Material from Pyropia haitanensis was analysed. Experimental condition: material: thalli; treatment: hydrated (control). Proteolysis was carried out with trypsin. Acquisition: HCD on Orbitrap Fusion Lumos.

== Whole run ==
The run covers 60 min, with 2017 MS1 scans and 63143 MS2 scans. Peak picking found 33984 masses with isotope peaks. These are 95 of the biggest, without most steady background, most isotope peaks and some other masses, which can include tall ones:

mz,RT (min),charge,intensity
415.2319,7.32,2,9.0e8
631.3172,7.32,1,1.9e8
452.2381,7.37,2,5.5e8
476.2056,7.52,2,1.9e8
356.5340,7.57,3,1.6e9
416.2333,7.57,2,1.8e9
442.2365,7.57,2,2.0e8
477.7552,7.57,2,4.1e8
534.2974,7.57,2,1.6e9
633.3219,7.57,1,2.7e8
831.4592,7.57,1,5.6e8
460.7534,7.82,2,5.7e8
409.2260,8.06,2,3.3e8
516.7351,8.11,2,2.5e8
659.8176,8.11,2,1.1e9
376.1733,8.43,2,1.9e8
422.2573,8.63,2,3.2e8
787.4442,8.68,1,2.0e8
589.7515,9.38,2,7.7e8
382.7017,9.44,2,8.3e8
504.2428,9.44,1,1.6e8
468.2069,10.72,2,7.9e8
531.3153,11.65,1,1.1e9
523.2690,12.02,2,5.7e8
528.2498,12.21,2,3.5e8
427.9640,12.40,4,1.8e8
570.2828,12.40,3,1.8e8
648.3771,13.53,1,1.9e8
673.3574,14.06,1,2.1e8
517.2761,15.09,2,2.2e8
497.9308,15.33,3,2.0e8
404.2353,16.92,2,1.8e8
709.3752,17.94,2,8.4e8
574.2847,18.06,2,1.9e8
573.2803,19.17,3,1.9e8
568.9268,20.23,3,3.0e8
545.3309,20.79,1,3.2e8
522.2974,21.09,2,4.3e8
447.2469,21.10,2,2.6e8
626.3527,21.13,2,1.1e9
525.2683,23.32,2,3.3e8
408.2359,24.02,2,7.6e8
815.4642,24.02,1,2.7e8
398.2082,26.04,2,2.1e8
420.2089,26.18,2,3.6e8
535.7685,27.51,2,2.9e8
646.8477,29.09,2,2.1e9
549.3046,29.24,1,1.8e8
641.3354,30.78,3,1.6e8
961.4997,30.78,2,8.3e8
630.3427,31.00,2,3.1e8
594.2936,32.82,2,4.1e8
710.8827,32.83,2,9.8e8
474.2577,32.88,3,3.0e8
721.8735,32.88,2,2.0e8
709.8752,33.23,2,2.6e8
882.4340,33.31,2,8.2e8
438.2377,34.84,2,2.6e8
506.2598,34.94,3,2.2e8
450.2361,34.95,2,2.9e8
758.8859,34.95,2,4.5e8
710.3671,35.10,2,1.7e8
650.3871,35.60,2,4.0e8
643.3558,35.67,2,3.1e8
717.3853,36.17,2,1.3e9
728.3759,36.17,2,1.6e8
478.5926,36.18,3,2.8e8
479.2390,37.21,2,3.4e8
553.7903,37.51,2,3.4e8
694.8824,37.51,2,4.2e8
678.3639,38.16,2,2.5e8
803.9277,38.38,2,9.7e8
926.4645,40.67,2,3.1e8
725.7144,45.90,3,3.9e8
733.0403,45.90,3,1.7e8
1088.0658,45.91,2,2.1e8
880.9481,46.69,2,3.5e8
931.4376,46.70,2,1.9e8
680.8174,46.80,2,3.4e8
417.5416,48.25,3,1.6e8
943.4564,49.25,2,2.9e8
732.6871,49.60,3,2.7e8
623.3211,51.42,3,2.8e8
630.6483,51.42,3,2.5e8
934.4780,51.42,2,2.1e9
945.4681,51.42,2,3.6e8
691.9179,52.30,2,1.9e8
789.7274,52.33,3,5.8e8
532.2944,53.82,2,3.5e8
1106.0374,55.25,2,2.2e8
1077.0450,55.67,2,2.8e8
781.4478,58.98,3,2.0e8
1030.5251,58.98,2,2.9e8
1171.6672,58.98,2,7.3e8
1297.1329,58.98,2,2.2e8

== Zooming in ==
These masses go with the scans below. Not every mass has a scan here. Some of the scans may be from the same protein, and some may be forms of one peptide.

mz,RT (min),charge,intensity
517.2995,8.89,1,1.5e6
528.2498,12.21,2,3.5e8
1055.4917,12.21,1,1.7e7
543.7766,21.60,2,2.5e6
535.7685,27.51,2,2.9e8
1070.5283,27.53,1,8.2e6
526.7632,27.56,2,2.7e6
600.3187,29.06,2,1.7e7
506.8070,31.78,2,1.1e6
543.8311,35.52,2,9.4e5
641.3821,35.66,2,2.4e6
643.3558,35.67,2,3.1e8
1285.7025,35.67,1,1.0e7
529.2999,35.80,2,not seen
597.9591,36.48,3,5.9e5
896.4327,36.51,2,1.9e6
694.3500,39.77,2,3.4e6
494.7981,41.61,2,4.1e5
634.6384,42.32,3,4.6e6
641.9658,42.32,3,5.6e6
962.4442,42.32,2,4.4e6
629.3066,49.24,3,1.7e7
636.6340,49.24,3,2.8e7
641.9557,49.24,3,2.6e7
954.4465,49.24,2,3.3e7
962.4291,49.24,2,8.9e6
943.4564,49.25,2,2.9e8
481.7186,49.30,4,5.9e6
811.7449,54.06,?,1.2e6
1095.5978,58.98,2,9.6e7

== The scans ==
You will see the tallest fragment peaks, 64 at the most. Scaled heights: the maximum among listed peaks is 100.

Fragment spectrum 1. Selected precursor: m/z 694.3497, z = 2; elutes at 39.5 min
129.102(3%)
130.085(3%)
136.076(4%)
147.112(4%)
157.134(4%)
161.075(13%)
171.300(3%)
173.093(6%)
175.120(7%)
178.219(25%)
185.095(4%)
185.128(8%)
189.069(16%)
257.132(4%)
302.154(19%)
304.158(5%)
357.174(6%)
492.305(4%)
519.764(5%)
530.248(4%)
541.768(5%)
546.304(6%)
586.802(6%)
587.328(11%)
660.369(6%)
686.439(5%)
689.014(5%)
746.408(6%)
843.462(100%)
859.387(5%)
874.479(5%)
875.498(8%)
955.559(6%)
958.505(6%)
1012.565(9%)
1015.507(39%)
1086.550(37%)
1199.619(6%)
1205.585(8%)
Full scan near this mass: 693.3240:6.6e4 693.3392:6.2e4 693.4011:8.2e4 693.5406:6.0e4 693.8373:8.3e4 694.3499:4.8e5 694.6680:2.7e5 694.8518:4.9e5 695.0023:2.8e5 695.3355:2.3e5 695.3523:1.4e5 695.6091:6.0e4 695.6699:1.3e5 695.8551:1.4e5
What each peak is: [(175.120, "y1 +R"), (304.158, "y2 +E"), (746.408, "y6"), (843.462, "y7 +P"), (1015.507, "y9 +GD"), (1086.550, "y10 +A"), (1199.619, "y11 +L"), (189.069, "b2 +GM"), (302.154, "b3 +L"), (161.075, "a2"), (157.134, "internal LA-CO"), (185.128, "internal LA")]
Possible identities:
#1 GMLAGDPSILEER (0.99)

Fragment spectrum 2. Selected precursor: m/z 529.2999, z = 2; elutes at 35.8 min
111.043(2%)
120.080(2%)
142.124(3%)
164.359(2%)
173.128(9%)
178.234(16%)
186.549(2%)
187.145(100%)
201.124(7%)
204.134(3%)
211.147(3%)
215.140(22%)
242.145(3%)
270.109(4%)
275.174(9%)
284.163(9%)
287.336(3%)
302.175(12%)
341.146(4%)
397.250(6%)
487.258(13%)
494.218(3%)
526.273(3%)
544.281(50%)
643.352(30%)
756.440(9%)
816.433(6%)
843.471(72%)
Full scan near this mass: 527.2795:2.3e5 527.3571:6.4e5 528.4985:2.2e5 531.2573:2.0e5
What each peak is: [(204.134, "y2 +GK"), (275.174, "y3 +A"), (487.258, "y5 +PD"), (544.281, "y6 +G"), (643.352, "y7 +V"), (756.440, "y8 +L"), (843.471, "y9 +S"), (215.140, "b2 +TI"), (302.175, "b3 +S"), (526.273, "y6-H2O"), (284.163, "b3-H2O"), (397.250, "b4-H2O"), (187.145, "a2")]
Possible identities:
#1 TISLVGPDAGK (0.99)

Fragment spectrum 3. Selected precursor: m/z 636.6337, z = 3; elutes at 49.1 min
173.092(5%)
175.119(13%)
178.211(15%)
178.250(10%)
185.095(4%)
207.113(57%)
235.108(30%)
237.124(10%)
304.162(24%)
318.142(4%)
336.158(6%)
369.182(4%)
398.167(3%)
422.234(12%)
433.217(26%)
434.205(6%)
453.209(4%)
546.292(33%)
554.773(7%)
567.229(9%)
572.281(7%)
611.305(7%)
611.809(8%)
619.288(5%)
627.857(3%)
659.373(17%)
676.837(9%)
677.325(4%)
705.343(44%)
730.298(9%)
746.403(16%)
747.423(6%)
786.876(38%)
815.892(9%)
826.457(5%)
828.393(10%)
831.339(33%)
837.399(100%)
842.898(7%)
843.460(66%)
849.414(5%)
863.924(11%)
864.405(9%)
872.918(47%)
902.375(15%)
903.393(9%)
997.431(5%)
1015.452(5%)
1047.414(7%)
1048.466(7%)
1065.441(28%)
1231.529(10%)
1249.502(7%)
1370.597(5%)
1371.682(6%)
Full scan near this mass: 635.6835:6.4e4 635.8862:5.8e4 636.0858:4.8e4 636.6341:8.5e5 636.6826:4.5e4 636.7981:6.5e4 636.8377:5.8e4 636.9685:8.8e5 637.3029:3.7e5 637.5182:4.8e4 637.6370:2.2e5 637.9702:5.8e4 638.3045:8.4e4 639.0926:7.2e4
Relative to scan 1, the neutral mass is about 520.19 Da heavier. Recurring here: scan 1's y1, y2, y6 and y7.
What each peak is: [(175.119, "y1 +R"), (304.162, "y2 +E"), (546.292, "y4 +LE"), (659.373, "y5 +I"), (746.403, "y6 +S"), (843.460, "y7 +P"), (422.234, "y7++"), (554.773, "y10++ +AGD(+21.98)"), (611.305, "y11++ +L"), (676.837, "y12++ +M"), (705.343, "y13++ +G"), (786.876, "y14++ +Y"), (837.399, "y15++ +T"), (872.918, "y16++ +A"), (235.108, "b2 +YA"), (336.158, "b3 +T"), (1065.441, "b10"), (1249.502, "b12 +PS"), (828.393, "y15-H2O++"), (863.924, "y16-H2O++"), (864.405, "y16-NH3++"), (318.142, "b3-H2O"), (1047.414, "b10-H2O"), (1231.529, "b12-H2O"), (207.113, "a2"), (173.092, "internal AT"), (185.095, "internal PS"), (611.809, "y11++ M+1")]
Possible identities:
#1 YATYGMLAGDPSILEER and a sodium ion in place of a proton (+21.982 Da), position not fixed by the fragments (0.90)

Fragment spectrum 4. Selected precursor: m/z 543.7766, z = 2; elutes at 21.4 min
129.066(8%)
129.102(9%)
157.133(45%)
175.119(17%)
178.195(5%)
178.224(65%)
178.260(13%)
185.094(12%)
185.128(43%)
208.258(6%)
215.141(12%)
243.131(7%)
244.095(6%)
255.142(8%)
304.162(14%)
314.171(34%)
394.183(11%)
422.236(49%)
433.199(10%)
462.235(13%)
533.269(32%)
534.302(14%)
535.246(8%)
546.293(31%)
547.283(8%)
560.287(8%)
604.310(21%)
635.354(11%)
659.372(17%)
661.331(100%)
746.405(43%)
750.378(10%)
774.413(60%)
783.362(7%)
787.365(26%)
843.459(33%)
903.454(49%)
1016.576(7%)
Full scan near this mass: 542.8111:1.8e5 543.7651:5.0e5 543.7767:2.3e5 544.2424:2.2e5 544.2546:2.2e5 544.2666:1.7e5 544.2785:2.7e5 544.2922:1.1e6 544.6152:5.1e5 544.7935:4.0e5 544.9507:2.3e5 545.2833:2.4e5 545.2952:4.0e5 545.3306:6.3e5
Compared with scan 1, the neutral mass is about 301.15 Da lighter. Shared peaks include scan 1's y1, y2, y6 and y7.
What each peak is: [(175.119, "y1 +R"), (304.162, "y2 +E"), (546.293, "y4 +LE"), (659.372, "y5 +I"), (746.405, "y6 +S"), (843.459, "y7 +P"), (422.236, "y7++"), (129.066, "b2 +AG"), (244.095, "b3 +D")]
Possible identities:
#1 AGDPSILEER (0.99)

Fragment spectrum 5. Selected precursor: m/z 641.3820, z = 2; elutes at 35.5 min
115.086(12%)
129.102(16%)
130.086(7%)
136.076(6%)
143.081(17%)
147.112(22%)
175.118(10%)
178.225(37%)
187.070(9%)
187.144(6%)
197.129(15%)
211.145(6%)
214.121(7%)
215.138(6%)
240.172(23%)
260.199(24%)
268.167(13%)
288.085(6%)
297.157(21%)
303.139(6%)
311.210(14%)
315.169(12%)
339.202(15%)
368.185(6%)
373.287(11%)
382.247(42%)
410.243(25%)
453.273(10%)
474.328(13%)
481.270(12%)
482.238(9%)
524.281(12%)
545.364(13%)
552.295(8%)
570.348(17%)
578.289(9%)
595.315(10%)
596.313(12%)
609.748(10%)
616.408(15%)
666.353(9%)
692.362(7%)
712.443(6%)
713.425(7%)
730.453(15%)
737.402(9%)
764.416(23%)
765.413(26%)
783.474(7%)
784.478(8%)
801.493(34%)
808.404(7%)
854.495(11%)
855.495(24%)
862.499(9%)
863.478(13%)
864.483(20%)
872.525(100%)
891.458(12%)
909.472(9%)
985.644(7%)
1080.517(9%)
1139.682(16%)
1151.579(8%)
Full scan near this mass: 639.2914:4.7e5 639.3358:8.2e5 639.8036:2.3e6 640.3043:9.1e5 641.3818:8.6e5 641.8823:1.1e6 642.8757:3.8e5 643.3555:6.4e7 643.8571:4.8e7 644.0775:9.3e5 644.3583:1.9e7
What each peak is: [(147.112, "y1 +K"), (260.199, "y2 +I"), (373.287, "y3 +I"), (474.328, "y4 +T"), (545.364, "y5 +A"), (616.408, "y6 +A"), (730.453, "y7 +N"), (801.493, "y8 +A"), (872.525, "y9 +A"), (1139.682, "y12 +AT(-18.01)I"), (570.348, "y12++"), (143.081, "b2 +AA"), (214.121, "b3 +A"), (297.157, "b4 +T(-18.01)"), (410.243, "b5 +I"), (481.270, "b6 +A"), (666.353, "b8 +AN"), (737.402, "b9 +A"), (909.472, "b11 +AT"), (129.102, "y1-H2O"), (130.086, "y1-NH3"), (712.443, "y7-H2O"), (713.425, "y7-NH3"), (783.474, "y8-H2O"), (854.495, "y9-H2O"), (855.495, "y9-NH3"), (891.458, "b11-H2O"), (115.086, "a2"), (382.247, "a5"), (197.129, "internal T(-18.01)I"), (268.167, "internal AT(-18.01)I"), (339.202, "internal AAT(-18.01)I")]
Possible identities:
#1 AAAT(-18.01)IAANAATIIK (0.55)

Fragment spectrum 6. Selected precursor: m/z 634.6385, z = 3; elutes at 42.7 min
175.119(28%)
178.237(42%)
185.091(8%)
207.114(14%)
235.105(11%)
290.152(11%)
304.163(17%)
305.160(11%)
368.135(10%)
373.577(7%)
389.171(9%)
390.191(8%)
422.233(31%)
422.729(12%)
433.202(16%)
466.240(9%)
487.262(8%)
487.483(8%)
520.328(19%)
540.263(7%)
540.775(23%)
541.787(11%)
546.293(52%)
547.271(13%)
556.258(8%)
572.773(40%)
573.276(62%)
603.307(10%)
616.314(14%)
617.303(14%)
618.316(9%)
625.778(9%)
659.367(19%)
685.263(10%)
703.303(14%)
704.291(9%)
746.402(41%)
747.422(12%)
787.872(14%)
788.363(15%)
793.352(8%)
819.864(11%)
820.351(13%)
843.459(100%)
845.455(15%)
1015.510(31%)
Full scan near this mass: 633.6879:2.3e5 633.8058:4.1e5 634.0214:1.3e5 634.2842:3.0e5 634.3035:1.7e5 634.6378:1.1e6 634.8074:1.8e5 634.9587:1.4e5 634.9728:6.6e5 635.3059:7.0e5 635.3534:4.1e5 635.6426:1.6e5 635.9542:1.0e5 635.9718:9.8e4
Compared with scan 3, the neutral mass is about 5.99 Da lighter. Shared peaks include scan 3's b2, y1, y2, y4, y5, y6, y7 and y7++.
What each peak is: [(175.119, "y1 +R"), (304.163, "y2 +E"), (433.202, "y3 +E"), (546.293, "y4 +L"), (659.367, "y5 +I"), (746.402, "y6 +S"), (843.459, "y7 +P"), (422.233, "y7++"), (1015.510, "y9 +GD"), (235.105, "b2 +YA"), (685.263, "b6-H2O"), (207.114, "a2"), (185.091, "internal PS")]
Possible identities:
#1 YATYGM(+15.99)LAGDPSILEER (0.99)

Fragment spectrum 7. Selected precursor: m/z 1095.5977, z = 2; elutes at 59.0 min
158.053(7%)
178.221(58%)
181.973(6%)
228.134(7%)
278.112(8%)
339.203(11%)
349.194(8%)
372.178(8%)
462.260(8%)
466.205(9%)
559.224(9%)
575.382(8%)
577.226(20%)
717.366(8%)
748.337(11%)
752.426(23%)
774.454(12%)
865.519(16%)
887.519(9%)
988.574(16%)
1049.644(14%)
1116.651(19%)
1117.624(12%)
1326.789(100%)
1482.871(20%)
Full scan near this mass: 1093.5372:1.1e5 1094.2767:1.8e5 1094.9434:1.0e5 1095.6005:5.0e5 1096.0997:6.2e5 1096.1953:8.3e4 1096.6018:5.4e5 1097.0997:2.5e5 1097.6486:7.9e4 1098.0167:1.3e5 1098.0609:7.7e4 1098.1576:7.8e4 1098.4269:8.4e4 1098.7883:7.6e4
What each peak is: [(349.194, "y3 +AMK"), (774.454, "y7"), (988.574, "y9 +TI"), (1116.651, "y11 +GA"), (1326.789, "y13 +PI"), (1482.871, "y15 +GV"), (577.226, "b5-H2O"), (278.112, "internal YN"), (339.203, "internal PIGA")]
Possible identities:
#1 ETYNSLGVPIGATIQAILAMK (0.90)

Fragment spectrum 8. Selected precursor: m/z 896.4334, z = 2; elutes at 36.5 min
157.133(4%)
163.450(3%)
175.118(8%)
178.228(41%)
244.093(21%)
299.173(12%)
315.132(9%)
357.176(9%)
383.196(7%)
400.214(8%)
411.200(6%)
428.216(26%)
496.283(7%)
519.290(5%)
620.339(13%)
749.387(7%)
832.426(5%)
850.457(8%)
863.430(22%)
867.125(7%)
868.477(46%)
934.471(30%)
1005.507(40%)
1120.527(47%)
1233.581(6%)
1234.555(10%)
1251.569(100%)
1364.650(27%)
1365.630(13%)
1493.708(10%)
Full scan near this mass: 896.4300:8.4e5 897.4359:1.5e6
What each peak is: [(175.118, "y1 +R"), (519.290, "y5"), (620.339, "y6 +T"), (749.387, "y7 +E"), (863.430, "y8 +N"), (934.471, "y9 +A"), (1005.507, "y10 +A"), (1120.527, "y11 +D"), (1251.569, "y12 +M"), (1364.650, "y13 +I"), (1493.708, "y14 +E"), (299.173, "b3 +LAN"), (428.216, "b4 +E"), (1233.581, "y12-H2O"), (1234.555, "y12-NH3"), (157.133, "a2"), (244.093, "internal NE"), (315.132, "internal ANE"), (357.176, "internal NEI")]
Possible identities:
#1 LANEIMDAANETGSSIR (0.99)

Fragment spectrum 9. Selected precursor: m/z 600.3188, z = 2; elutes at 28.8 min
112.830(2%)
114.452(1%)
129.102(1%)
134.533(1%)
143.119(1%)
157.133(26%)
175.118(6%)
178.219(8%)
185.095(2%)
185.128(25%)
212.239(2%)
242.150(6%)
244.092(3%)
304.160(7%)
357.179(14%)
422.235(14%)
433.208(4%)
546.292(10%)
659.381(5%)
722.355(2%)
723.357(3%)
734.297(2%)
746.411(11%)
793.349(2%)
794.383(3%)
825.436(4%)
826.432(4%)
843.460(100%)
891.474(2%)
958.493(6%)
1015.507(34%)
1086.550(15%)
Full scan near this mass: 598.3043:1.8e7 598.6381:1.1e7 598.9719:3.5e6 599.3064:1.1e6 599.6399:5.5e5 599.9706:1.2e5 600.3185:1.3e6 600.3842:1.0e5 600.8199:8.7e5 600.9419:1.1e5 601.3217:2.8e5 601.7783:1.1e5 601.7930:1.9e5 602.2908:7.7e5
Against scan 4, the neutral mass is about 113.08 Da heavier. Recurring here: scan 4's y1, y2, y4, y5, y6, y7 and y7++. Shifted by that mass: scan 4's b2 to 242.150 (b3 here), b3 to 357.179 (b4 here).
What each peak is: [(175.118, "y1 +R"), (304.160, "y2 +E"), (433.208, "y3 +E"), (546.292, "y4 +L"), (659.381, "y5 +I"), (746.411, "y6 +S"), (843.460, "y7 +P"), (422.235, "y7++"), (958.493, "y8 +D"), (1015.507, "y9 +G"), (1086.550, "y10 +A"), (185.128, "b2 +LA"), (242.150, "b3 +G"), (357.179, "b4 +D"), (825.436, "y7-H2O"), (826.432, "y7-NH3"), (157.133, "a2"), (185.095, "internal PS")]
Possible identities:
#1 LAGDPSILEER (0.99)

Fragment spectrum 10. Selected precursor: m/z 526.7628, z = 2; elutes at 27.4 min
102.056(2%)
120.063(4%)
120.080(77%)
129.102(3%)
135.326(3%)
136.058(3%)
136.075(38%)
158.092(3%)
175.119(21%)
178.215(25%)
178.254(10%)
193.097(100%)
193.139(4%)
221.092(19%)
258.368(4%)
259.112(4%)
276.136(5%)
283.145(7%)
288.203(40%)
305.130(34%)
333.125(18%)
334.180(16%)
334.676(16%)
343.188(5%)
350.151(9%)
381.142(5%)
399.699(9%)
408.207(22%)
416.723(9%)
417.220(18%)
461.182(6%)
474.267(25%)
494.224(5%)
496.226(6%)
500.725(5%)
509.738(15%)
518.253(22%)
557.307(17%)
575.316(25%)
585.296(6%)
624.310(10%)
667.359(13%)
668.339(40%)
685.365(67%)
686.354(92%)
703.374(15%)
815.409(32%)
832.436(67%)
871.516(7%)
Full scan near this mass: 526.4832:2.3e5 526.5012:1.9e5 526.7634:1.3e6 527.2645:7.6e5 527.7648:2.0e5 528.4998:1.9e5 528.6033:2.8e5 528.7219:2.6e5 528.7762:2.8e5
What each peak is: [(175.119, "y1 +R"), (288.203, "y2 +L"), (474.267, "y4 +GE"), (557.307, "y5 +T(-18.01)"), (685.365, "y6 +Q"), (343.188, "y6++"), (832.436, "y7 +F"), (416.723, "y7++"), (221.092, "b2 +GY"), (496.226, "b4 +FQ"), (158.092, "y1-NH3"), (667.359, "y6-H2O"), (668.339, "y6-NH3"), (334.180, "y6-H2O++"), (334.676, "y6-NH3++"), (815.409, "y7-NH3"), (408.207, "y7-NH3++"), (350.151, "b3-H2O"), (193.097, "a2"), (518.253, "precursor-NH3++"), (276.136, "internal FQ"), (102.056, "imm(E)"), (120.080, "imm(F)"), (136.075, "imm(Y)")]
Possible identities:
#1 GYFQT(-18.01)GELR (0.85)

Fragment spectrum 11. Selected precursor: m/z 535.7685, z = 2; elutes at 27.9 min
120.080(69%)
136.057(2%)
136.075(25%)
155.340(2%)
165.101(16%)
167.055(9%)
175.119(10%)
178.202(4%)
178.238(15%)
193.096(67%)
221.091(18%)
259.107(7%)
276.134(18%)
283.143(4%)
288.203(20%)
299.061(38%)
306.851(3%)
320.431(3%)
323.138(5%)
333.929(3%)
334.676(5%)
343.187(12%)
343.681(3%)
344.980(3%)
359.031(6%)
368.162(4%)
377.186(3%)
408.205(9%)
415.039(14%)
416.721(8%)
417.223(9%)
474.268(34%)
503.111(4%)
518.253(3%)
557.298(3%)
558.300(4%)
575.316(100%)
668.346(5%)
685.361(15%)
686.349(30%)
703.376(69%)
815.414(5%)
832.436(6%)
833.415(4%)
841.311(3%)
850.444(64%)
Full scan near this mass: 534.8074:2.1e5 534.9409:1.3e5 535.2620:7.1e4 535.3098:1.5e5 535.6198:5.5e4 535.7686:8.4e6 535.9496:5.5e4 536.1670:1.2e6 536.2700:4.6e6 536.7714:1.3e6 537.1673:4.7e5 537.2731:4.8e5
Compared with scan 10, this peptide measures about 18.01 Da heavier. Recurring here: that scan's b2, y1, y2 and y4. Moved by the same mass: scan 10's y5 to 575.316, y6 to 703.376, y7 to 850.444.
What each peak is: [(175.119, "y1 +R"), (288.203, "y2 +L"), (474.268, "y4 +GE"), (575.316, "y5 +T"), (703.376, "y6 +Q"), (850.444, "y7 +F"), (221.091, "b2 +GY"), (368.162, "b3 +F"), (557.298, "y5-H2O"), (685.361, "y6-H2O"), (686.349, "y6-NH3"), (343.187, "y6-H2O++"), (343.681, "y6-NH3++"), (832.436, "y7-H2O"), (833.415, "y7-NH3"), (416.721, "y7-H2O++"), (193.096, "a2"), (276.134, "internal FQ"), (377.186, "internal FQT"), (120.080, "imm(F)"), (136.075, "imm(Y)")]
Possible identities:
#1 GYFQTGELR (0.99)

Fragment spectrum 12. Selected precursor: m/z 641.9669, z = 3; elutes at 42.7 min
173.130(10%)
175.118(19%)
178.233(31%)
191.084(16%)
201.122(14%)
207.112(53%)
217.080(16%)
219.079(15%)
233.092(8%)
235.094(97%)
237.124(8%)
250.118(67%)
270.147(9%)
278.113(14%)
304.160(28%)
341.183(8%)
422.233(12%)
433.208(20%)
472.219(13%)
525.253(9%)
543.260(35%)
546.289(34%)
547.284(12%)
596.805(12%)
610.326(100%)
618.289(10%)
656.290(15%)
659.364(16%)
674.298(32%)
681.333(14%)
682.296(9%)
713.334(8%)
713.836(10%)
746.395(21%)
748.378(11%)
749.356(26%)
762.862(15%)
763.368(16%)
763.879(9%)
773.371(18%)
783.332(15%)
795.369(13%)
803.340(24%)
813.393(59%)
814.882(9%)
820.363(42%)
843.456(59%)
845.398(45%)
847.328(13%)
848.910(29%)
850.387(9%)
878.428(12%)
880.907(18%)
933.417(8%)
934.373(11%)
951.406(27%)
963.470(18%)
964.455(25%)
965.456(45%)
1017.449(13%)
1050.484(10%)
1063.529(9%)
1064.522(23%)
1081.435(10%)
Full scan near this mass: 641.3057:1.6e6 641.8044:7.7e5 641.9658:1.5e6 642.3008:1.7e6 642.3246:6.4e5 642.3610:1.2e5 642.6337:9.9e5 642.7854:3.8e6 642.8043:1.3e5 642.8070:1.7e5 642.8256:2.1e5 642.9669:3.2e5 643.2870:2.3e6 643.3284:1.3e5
Compared with scan 3, this peptide measures about 16.00 Da heavier. Shared peaks include scan 3's y1, y2, y4, y5, y6, y7 and y7++. Moved by the same mass, divided by the ion's charge: scan 3's b10 to 1081.435, y13++ to 713.334, y15++ to 845.398, y16++ to 880.907.
What each peak is: [(175.118, "y1 +R"), (304.160, "y2 +E"), (433.208, "y3 +E"), (546.289, "y4 +L"), (659.364, "y5 +I"), (746.395, "y6 +S"), (843.456, "y7 +P"), (422.233, "y7++"), (713.334, "y13++"), (845.398, "y15++ +TY"), (880.907, "y16++ +A"), (1081.435, "b10"), (681.333, "y13-CH4SO++"), (813.393, "y15-CH4SO++"), (848.910, "y16-CH4SO++"), (207.112, "a2"), (713.836, "y13++ M+1")]
Possible identities:
#1 YATYGM(+15.99)LAGDPSILEER with a sodium ion in place of a proton (+21.982 Da); the site is not settled (0.90)

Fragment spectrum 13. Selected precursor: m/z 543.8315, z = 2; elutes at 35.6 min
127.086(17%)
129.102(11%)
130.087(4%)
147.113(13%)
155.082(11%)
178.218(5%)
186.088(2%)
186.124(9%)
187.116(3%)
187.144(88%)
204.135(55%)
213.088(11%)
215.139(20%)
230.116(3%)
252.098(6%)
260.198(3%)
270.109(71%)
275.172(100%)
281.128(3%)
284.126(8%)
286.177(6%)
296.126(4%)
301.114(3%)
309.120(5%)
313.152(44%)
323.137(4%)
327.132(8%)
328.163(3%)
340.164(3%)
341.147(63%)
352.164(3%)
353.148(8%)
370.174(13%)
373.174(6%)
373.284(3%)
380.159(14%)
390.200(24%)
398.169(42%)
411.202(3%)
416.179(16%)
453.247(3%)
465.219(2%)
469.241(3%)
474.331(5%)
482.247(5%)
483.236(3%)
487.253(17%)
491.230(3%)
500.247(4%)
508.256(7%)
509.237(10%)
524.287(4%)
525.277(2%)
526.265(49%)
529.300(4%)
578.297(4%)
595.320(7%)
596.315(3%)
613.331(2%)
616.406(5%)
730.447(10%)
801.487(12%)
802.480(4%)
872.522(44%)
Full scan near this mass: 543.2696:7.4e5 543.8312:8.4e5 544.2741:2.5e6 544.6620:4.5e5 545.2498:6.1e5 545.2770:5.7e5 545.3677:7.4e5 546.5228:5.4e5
What each peak is: [(147.113, "y1 +K"), (260.198, "y2 +I"), (373.284, "y3 +I"), (474.331, "y4 +T"), (616.406, "y6 +AA"), (730.447, "y7 +N"), (801.487, "y8 +A"), (872.522, "y9 +A"), (215.139, "b2 +TI"), (286.177, "b3 +A"), (613.331, "b7"), (129.102, "y1-H2O"), (130.087, "y1-NH3"), (453.247, "b5-H2O"), (524.287, "b6-H2O"), (595.320, "b7-H2O"), (187.144, "a2"), (328.163, "internal AANA")]
Possible identities:
#1 TIAANAATIIK (0.99)

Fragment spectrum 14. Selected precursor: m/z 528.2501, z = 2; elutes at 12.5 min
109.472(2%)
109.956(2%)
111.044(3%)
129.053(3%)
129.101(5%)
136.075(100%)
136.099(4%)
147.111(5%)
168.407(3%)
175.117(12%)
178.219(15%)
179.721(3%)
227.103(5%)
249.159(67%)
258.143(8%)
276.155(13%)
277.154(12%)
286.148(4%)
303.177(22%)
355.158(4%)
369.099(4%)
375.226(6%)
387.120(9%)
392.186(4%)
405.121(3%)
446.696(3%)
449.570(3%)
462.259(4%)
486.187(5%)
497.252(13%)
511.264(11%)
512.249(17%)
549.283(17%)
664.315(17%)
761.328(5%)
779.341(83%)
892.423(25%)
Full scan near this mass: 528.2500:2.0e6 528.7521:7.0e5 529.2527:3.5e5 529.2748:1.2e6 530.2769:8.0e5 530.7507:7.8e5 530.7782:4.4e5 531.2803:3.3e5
What each peak is: [(147.111, "y1 +K"), (276.155, "y2 +E"), (375.226, "y3 +V"), (462.259, "y4 +S"), (549.283, "y5 +S"), (664.315, "y6 +D"), (779.341, "y7 +D"), (892.423, "y8 +L"), (277.154, "b2 +YL"), (392.186, "b3 +D"), (129.101, "y1-H2O"), (258.143, "y2-H2O"), (761.328, "y7-H2O"), (249.159, "a2"), (136.075, "imm(Y)")]
Possible identities:
#1 YLDDSSVEK (0.99)

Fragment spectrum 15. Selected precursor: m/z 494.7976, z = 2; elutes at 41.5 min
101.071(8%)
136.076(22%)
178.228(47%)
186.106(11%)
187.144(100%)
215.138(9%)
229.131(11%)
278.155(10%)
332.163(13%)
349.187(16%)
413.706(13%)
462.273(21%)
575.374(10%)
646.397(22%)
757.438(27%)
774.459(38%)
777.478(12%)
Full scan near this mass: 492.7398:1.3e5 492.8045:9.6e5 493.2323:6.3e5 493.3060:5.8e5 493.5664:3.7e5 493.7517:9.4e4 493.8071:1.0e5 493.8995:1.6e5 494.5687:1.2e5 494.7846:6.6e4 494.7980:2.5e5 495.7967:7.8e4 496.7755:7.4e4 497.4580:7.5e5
What each peak is: [(278.155, "y2 +MK"), (349.187, "y3 +A"), (462.273, "y4 +L"), (646.397, "y6 +AI"), (774.459, "y7 +Q"), (215.138, "b2 +TI"), (332.163, "y3-NH3"), (757.438, "y7-NH3"), (187.144, "a2"), (101.071, "imm(Q)")]
Possible identities:
#1 TIQAILAMK (0.99)

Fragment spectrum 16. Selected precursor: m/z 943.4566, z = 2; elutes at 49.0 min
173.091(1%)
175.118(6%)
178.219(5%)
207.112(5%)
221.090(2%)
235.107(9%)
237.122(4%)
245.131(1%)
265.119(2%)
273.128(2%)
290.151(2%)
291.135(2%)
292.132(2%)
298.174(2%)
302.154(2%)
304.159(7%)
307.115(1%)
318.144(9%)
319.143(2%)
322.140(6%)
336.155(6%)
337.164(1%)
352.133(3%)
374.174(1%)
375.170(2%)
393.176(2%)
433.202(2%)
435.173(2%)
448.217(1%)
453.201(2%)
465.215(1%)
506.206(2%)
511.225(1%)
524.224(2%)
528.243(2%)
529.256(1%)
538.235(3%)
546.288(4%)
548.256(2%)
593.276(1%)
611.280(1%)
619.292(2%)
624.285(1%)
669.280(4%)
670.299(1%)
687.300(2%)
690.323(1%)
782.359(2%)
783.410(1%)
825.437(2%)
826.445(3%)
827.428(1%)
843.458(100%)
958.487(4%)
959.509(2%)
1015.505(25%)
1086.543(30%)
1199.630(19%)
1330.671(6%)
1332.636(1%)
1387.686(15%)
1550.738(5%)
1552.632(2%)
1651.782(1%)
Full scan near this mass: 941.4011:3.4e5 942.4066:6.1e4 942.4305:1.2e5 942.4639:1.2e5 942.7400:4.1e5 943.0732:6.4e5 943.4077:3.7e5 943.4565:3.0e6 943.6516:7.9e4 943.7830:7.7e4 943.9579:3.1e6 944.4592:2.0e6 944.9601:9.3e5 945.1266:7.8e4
Against scan 6, the neutral mass is about 16.00 Da lighter. Shared peaks include scan 6's b2, y1, y2, y3, y4, y7 and y9.
What each peak is: [(175.118, "y1 +R"), (304.159, "y2 +E"), (433.202, "y3 +E"), (546.288, "y4 +L"), (843.458, "y7 +PSI"), (958.487, "y8 +D"), (1015.505, "y9 +G"), (1086.543, "y10 +A"), (1199.630, "y11 +L"), (1330.671, "y12 +M"), (1387.686, "y13 +G"), (1550.738, "y14 +Y"), (1651.782, "y15 +T"), (235.107, "b2 +YA"), (336.155, "b3 +T"), (529.256, "y4-NH3"), (825.437, "y7-H2O"), (826.445, "y7-NH3"), (318.144, "b3-H2O"), (538.235, "b5-H2O"), (669.280, "b6-H2O"), (782.359, "b7-H2O"), (207.112, "a2"), (173.091, "internal AT"), (221.090, "internal YG"), (237.122, "internal TY-CO"), (245.131, "internal ML"), (265.119, "internal TY"), (298.174, "internal PSI"), (302.154, "internal GML"), (322.140, "internal TYG"), (352.133, "internal YGM"), (393.176, "internal ATYG"), (465.215, "internal YGML")]
Possible identities:
#1 YATYGMLAGDPSILEER (0.99)

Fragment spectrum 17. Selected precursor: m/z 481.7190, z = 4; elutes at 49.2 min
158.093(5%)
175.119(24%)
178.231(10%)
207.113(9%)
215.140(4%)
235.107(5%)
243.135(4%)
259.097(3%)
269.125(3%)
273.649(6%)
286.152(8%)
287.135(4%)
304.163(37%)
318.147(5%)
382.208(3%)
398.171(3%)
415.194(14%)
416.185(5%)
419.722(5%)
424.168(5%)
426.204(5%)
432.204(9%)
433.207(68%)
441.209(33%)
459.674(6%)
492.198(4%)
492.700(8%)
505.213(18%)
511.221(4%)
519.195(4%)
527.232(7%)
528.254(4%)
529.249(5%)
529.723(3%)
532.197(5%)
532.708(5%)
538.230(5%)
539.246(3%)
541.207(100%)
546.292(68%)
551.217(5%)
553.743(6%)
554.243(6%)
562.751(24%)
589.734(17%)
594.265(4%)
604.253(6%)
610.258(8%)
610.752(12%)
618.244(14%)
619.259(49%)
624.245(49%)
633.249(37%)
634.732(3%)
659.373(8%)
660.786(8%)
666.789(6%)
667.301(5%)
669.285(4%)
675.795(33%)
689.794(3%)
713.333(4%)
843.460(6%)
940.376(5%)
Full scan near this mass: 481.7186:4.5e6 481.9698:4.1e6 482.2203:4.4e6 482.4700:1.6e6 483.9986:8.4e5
Relative to scan 16, the neutral mass is about 37.95 Da heavier. Recurring here: that scan's b2, y1, y2, y3, y4 and y7.
What each peak is: [(175.119, "y1 +R"), (304.163, "y2 +E"), (433.207, "y3 +E"), (546.292, "y4 +L"), (273.649, "y4++"), (659.373, "y5 +I"), (843.460, "y7 +PS"), (527.232, "y9++ +GD(+37.95)"), (562.751, "y10++ +A"), (713.333, "y13++ +GML"), (235.107, "b2 +YA"), (158.093, "y1-NH3"), (286.152, "y2-H2O"), (287.135, "y2-NH3"), (415.194, "y3-H2O"), (416.185, "y3-NH3"), (553.743, "y10-H2O++"), (554.243, "y10-NH3++"), (675.795, "y12-H2O++"), (318.147, "b3-H2O"), (538.230, "b5-H2O"), (207.113, "a2"), (215.140, "internal LE-CO"), (243.135, "internal LE")]
Possible identities:
#1 YATYGMLAGDPSILEER, carrying a calcium ion in place of two protons (+37.947 Da) at an undetermined site (0.90)

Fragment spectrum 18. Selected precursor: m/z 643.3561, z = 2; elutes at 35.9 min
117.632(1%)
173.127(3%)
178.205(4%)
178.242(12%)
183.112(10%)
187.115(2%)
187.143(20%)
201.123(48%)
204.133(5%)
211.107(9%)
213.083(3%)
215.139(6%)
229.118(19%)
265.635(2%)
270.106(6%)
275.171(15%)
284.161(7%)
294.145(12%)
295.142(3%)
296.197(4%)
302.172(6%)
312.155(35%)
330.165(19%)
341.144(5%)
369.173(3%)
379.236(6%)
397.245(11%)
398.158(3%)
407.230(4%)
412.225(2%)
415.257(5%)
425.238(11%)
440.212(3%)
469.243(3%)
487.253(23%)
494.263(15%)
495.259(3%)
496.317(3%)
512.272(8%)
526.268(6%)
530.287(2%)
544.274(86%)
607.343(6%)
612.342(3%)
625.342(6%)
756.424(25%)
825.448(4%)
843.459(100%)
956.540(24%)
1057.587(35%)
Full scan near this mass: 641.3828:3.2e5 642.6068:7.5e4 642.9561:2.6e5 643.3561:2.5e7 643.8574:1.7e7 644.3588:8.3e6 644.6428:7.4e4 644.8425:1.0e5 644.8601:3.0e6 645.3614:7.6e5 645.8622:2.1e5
Relative to scan 2, the neutral mass is about 228.11 Da heavier. Shared peaks include that scan's y2, y3, y5, y6, y8 and y9. Shifted by that mass: that scan's b3 to 530.287 (b5 here).
What each peak is: [(204.133, "y2 +GK"), (275.171, "y3 +A"), (487.253, "y5 +PD"), (544.274, "y6 +G"), (756.424, "y8 +LV"), (843.459, "y9 +S"), (956.540, "y10 +I"), (1057.587, "y11 +T"), (229.118, "b2 +EV"), (330.165, "b3 +T"), (530.287, "b5 +IS"), (469.243, "y5-H2O"), (825.448, "y9-H2O"), (211.107, "b2-H2O"), (312.155, "b3-H2O"), (425.238, "b4-H2O"), (512.272, "b5-H2O"), (201.123, "a2"), (302.172, "a3"), (187.143, "internal TI-CO"), (215.139, "internal TI"), (270.106, "internal GPD"), (341.144, "internal GPDA"), (415.257, "internal TISL")]
Possible identities:
#1 EVTISLVGPDAGK (0.99)

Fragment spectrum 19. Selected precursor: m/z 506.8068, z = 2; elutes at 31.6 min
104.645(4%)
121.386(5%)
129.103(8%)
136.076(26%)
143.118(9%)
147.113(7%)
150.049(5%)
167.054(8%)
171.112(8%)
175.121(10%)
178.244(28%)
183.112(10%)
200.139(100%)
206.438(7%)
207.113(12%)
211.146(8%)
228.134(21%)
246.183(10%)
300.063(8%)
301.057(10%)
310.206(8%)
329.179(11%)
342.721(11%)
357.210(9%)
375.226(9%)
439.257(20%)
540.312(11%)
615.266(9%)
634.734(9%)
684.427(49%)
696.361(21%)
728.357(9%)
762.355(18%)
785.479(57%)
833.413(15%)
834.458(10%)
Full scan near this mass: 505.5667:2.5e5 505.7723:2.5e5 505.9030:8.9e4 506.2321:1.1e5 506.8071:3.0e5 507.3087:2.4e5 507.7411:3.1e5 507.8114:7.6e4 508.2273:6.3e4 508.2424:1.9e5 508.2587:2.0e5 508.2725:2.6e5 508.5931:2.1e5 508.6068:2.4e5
What each peak is: [(147.113, "y1 +K"), (246.183, "y2 +V"), (375.226, "y3 +E"), (684.427, "y6 +PLV"), (342.721, "y6++"), (785.479, "y7 +T"), (228.134, "b2 +NI"), (329.179, "b3 +T"), (129.103, "y1-H2O"), (357.210, "y3-H2O"), (200.139, "a2"), (211.146, "internal PL"), (439.257, "internal PLVE")]
Possible identities:
#1 NITPLVEVK (0.98)

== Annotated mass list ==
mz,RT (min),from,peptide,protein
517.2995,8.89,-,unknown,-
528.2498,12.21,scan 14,YLDDSSVEK,apcB
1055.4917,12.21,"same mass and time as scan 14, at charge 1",YLDDSSVEK,apcB
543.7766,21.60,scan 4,AGDPSILEER,apcB
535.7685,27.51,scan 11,GYFQTGELR,apcB
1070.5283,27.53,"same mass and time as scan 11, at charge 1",GYFQTGELR,apcB
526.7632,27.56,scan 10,GYFQT(-18.01)GELR,apcB
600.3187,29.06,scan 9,LAGDPSILEER,apcB
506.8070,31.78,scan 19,NITPLVEVK,rps7
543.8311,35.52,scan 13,TIAANAATIIK,apcB
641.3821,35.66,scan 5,AAAT(-18.01)IAANAATIIK (uncertain),"apcB, if the peptide is right"
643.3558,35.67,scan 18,EVTISLVGPDAGK,apcB
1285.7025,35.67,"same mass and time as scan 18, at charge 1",EVTISLVGPDAGK,apcB
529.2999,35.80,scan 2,TISLVGPDAGK,apcB
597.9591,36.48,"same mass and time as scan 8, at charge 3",LANEIMDAANETGSSIR,rps7
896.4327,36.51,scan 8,LANEIMDAANETGSSIR,rps7
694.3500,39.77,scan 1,GMLAGDPSILEER,apcB
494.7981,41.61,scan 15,TIQAILAMK,apcB
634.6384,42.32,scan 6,YATYGM(+15.99)LAGDPSILEER,apcB
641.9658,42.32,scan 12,YATYGM(+15.99)LAGDPSILEER with a sodium ion in place of a proton (+21.982 Da) (unlocalised),apcB
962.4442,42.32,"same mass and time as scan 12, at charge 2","YATYGM(+15.99)LAGDPSILEER and a sodium ion in place of a proton (+21.982 Da), position not fixed by the fragments",apcB
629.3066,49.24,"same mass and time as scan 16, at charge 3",YATYGMLAGDPSILEER,apcB
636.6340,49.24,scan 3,"YATYGMLAGDPSILEER and a sodium ion in place of a proton (+21.982 Da), position not fixed by the fragments",apcB
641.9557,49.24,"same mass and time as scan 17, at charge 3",YATYGMLAGDPSILEER + a calcium ion in place of two protons (+37.947 Da) (site open),apcB
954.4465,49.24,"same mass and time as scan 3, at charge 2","YATYGMLAGDPSILEER plus a sodium ion in place of a proton (+21.982 Da), site not determined",apcB
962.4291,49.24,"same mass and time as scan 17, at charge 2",YATYGMLAGDPSILEER with a calcium ion in place of two protons (+37.947 Da) (unlocalised),apcB
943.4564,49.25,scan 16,YATYGMLAGDPSILEER,apcB
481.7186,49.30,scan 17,YATYGMLAGDPSILEER with a calcium ion in place of two protons (+37.947 Da); the site is not settled,apcB
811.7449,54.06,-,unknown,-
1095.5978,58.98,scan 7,ETYNSLGVPIGATIQAILAMK,apcB

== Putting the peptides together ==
- Scans 1, 2, 3, 4, 6, 7, 9, 10, 11, 12, 13, 14, 15, 16, 17 and 18: 11 peptides of Allophycocyanin beta chain (apcB, P59857, Pyropia yezoensis). These scans cover residues 18-26, 29-37, 43-53, 91-107 and 114-147 of its 161 residues. Scan 5 may belong here too.
- Scans 8 and 19: 2 peptides of Small ribosomal subunit protein uS7c (rps7, M9PS06, Pyropia haitanensis). These scans cover residues 68-76 and 120-136 of its 156 residues.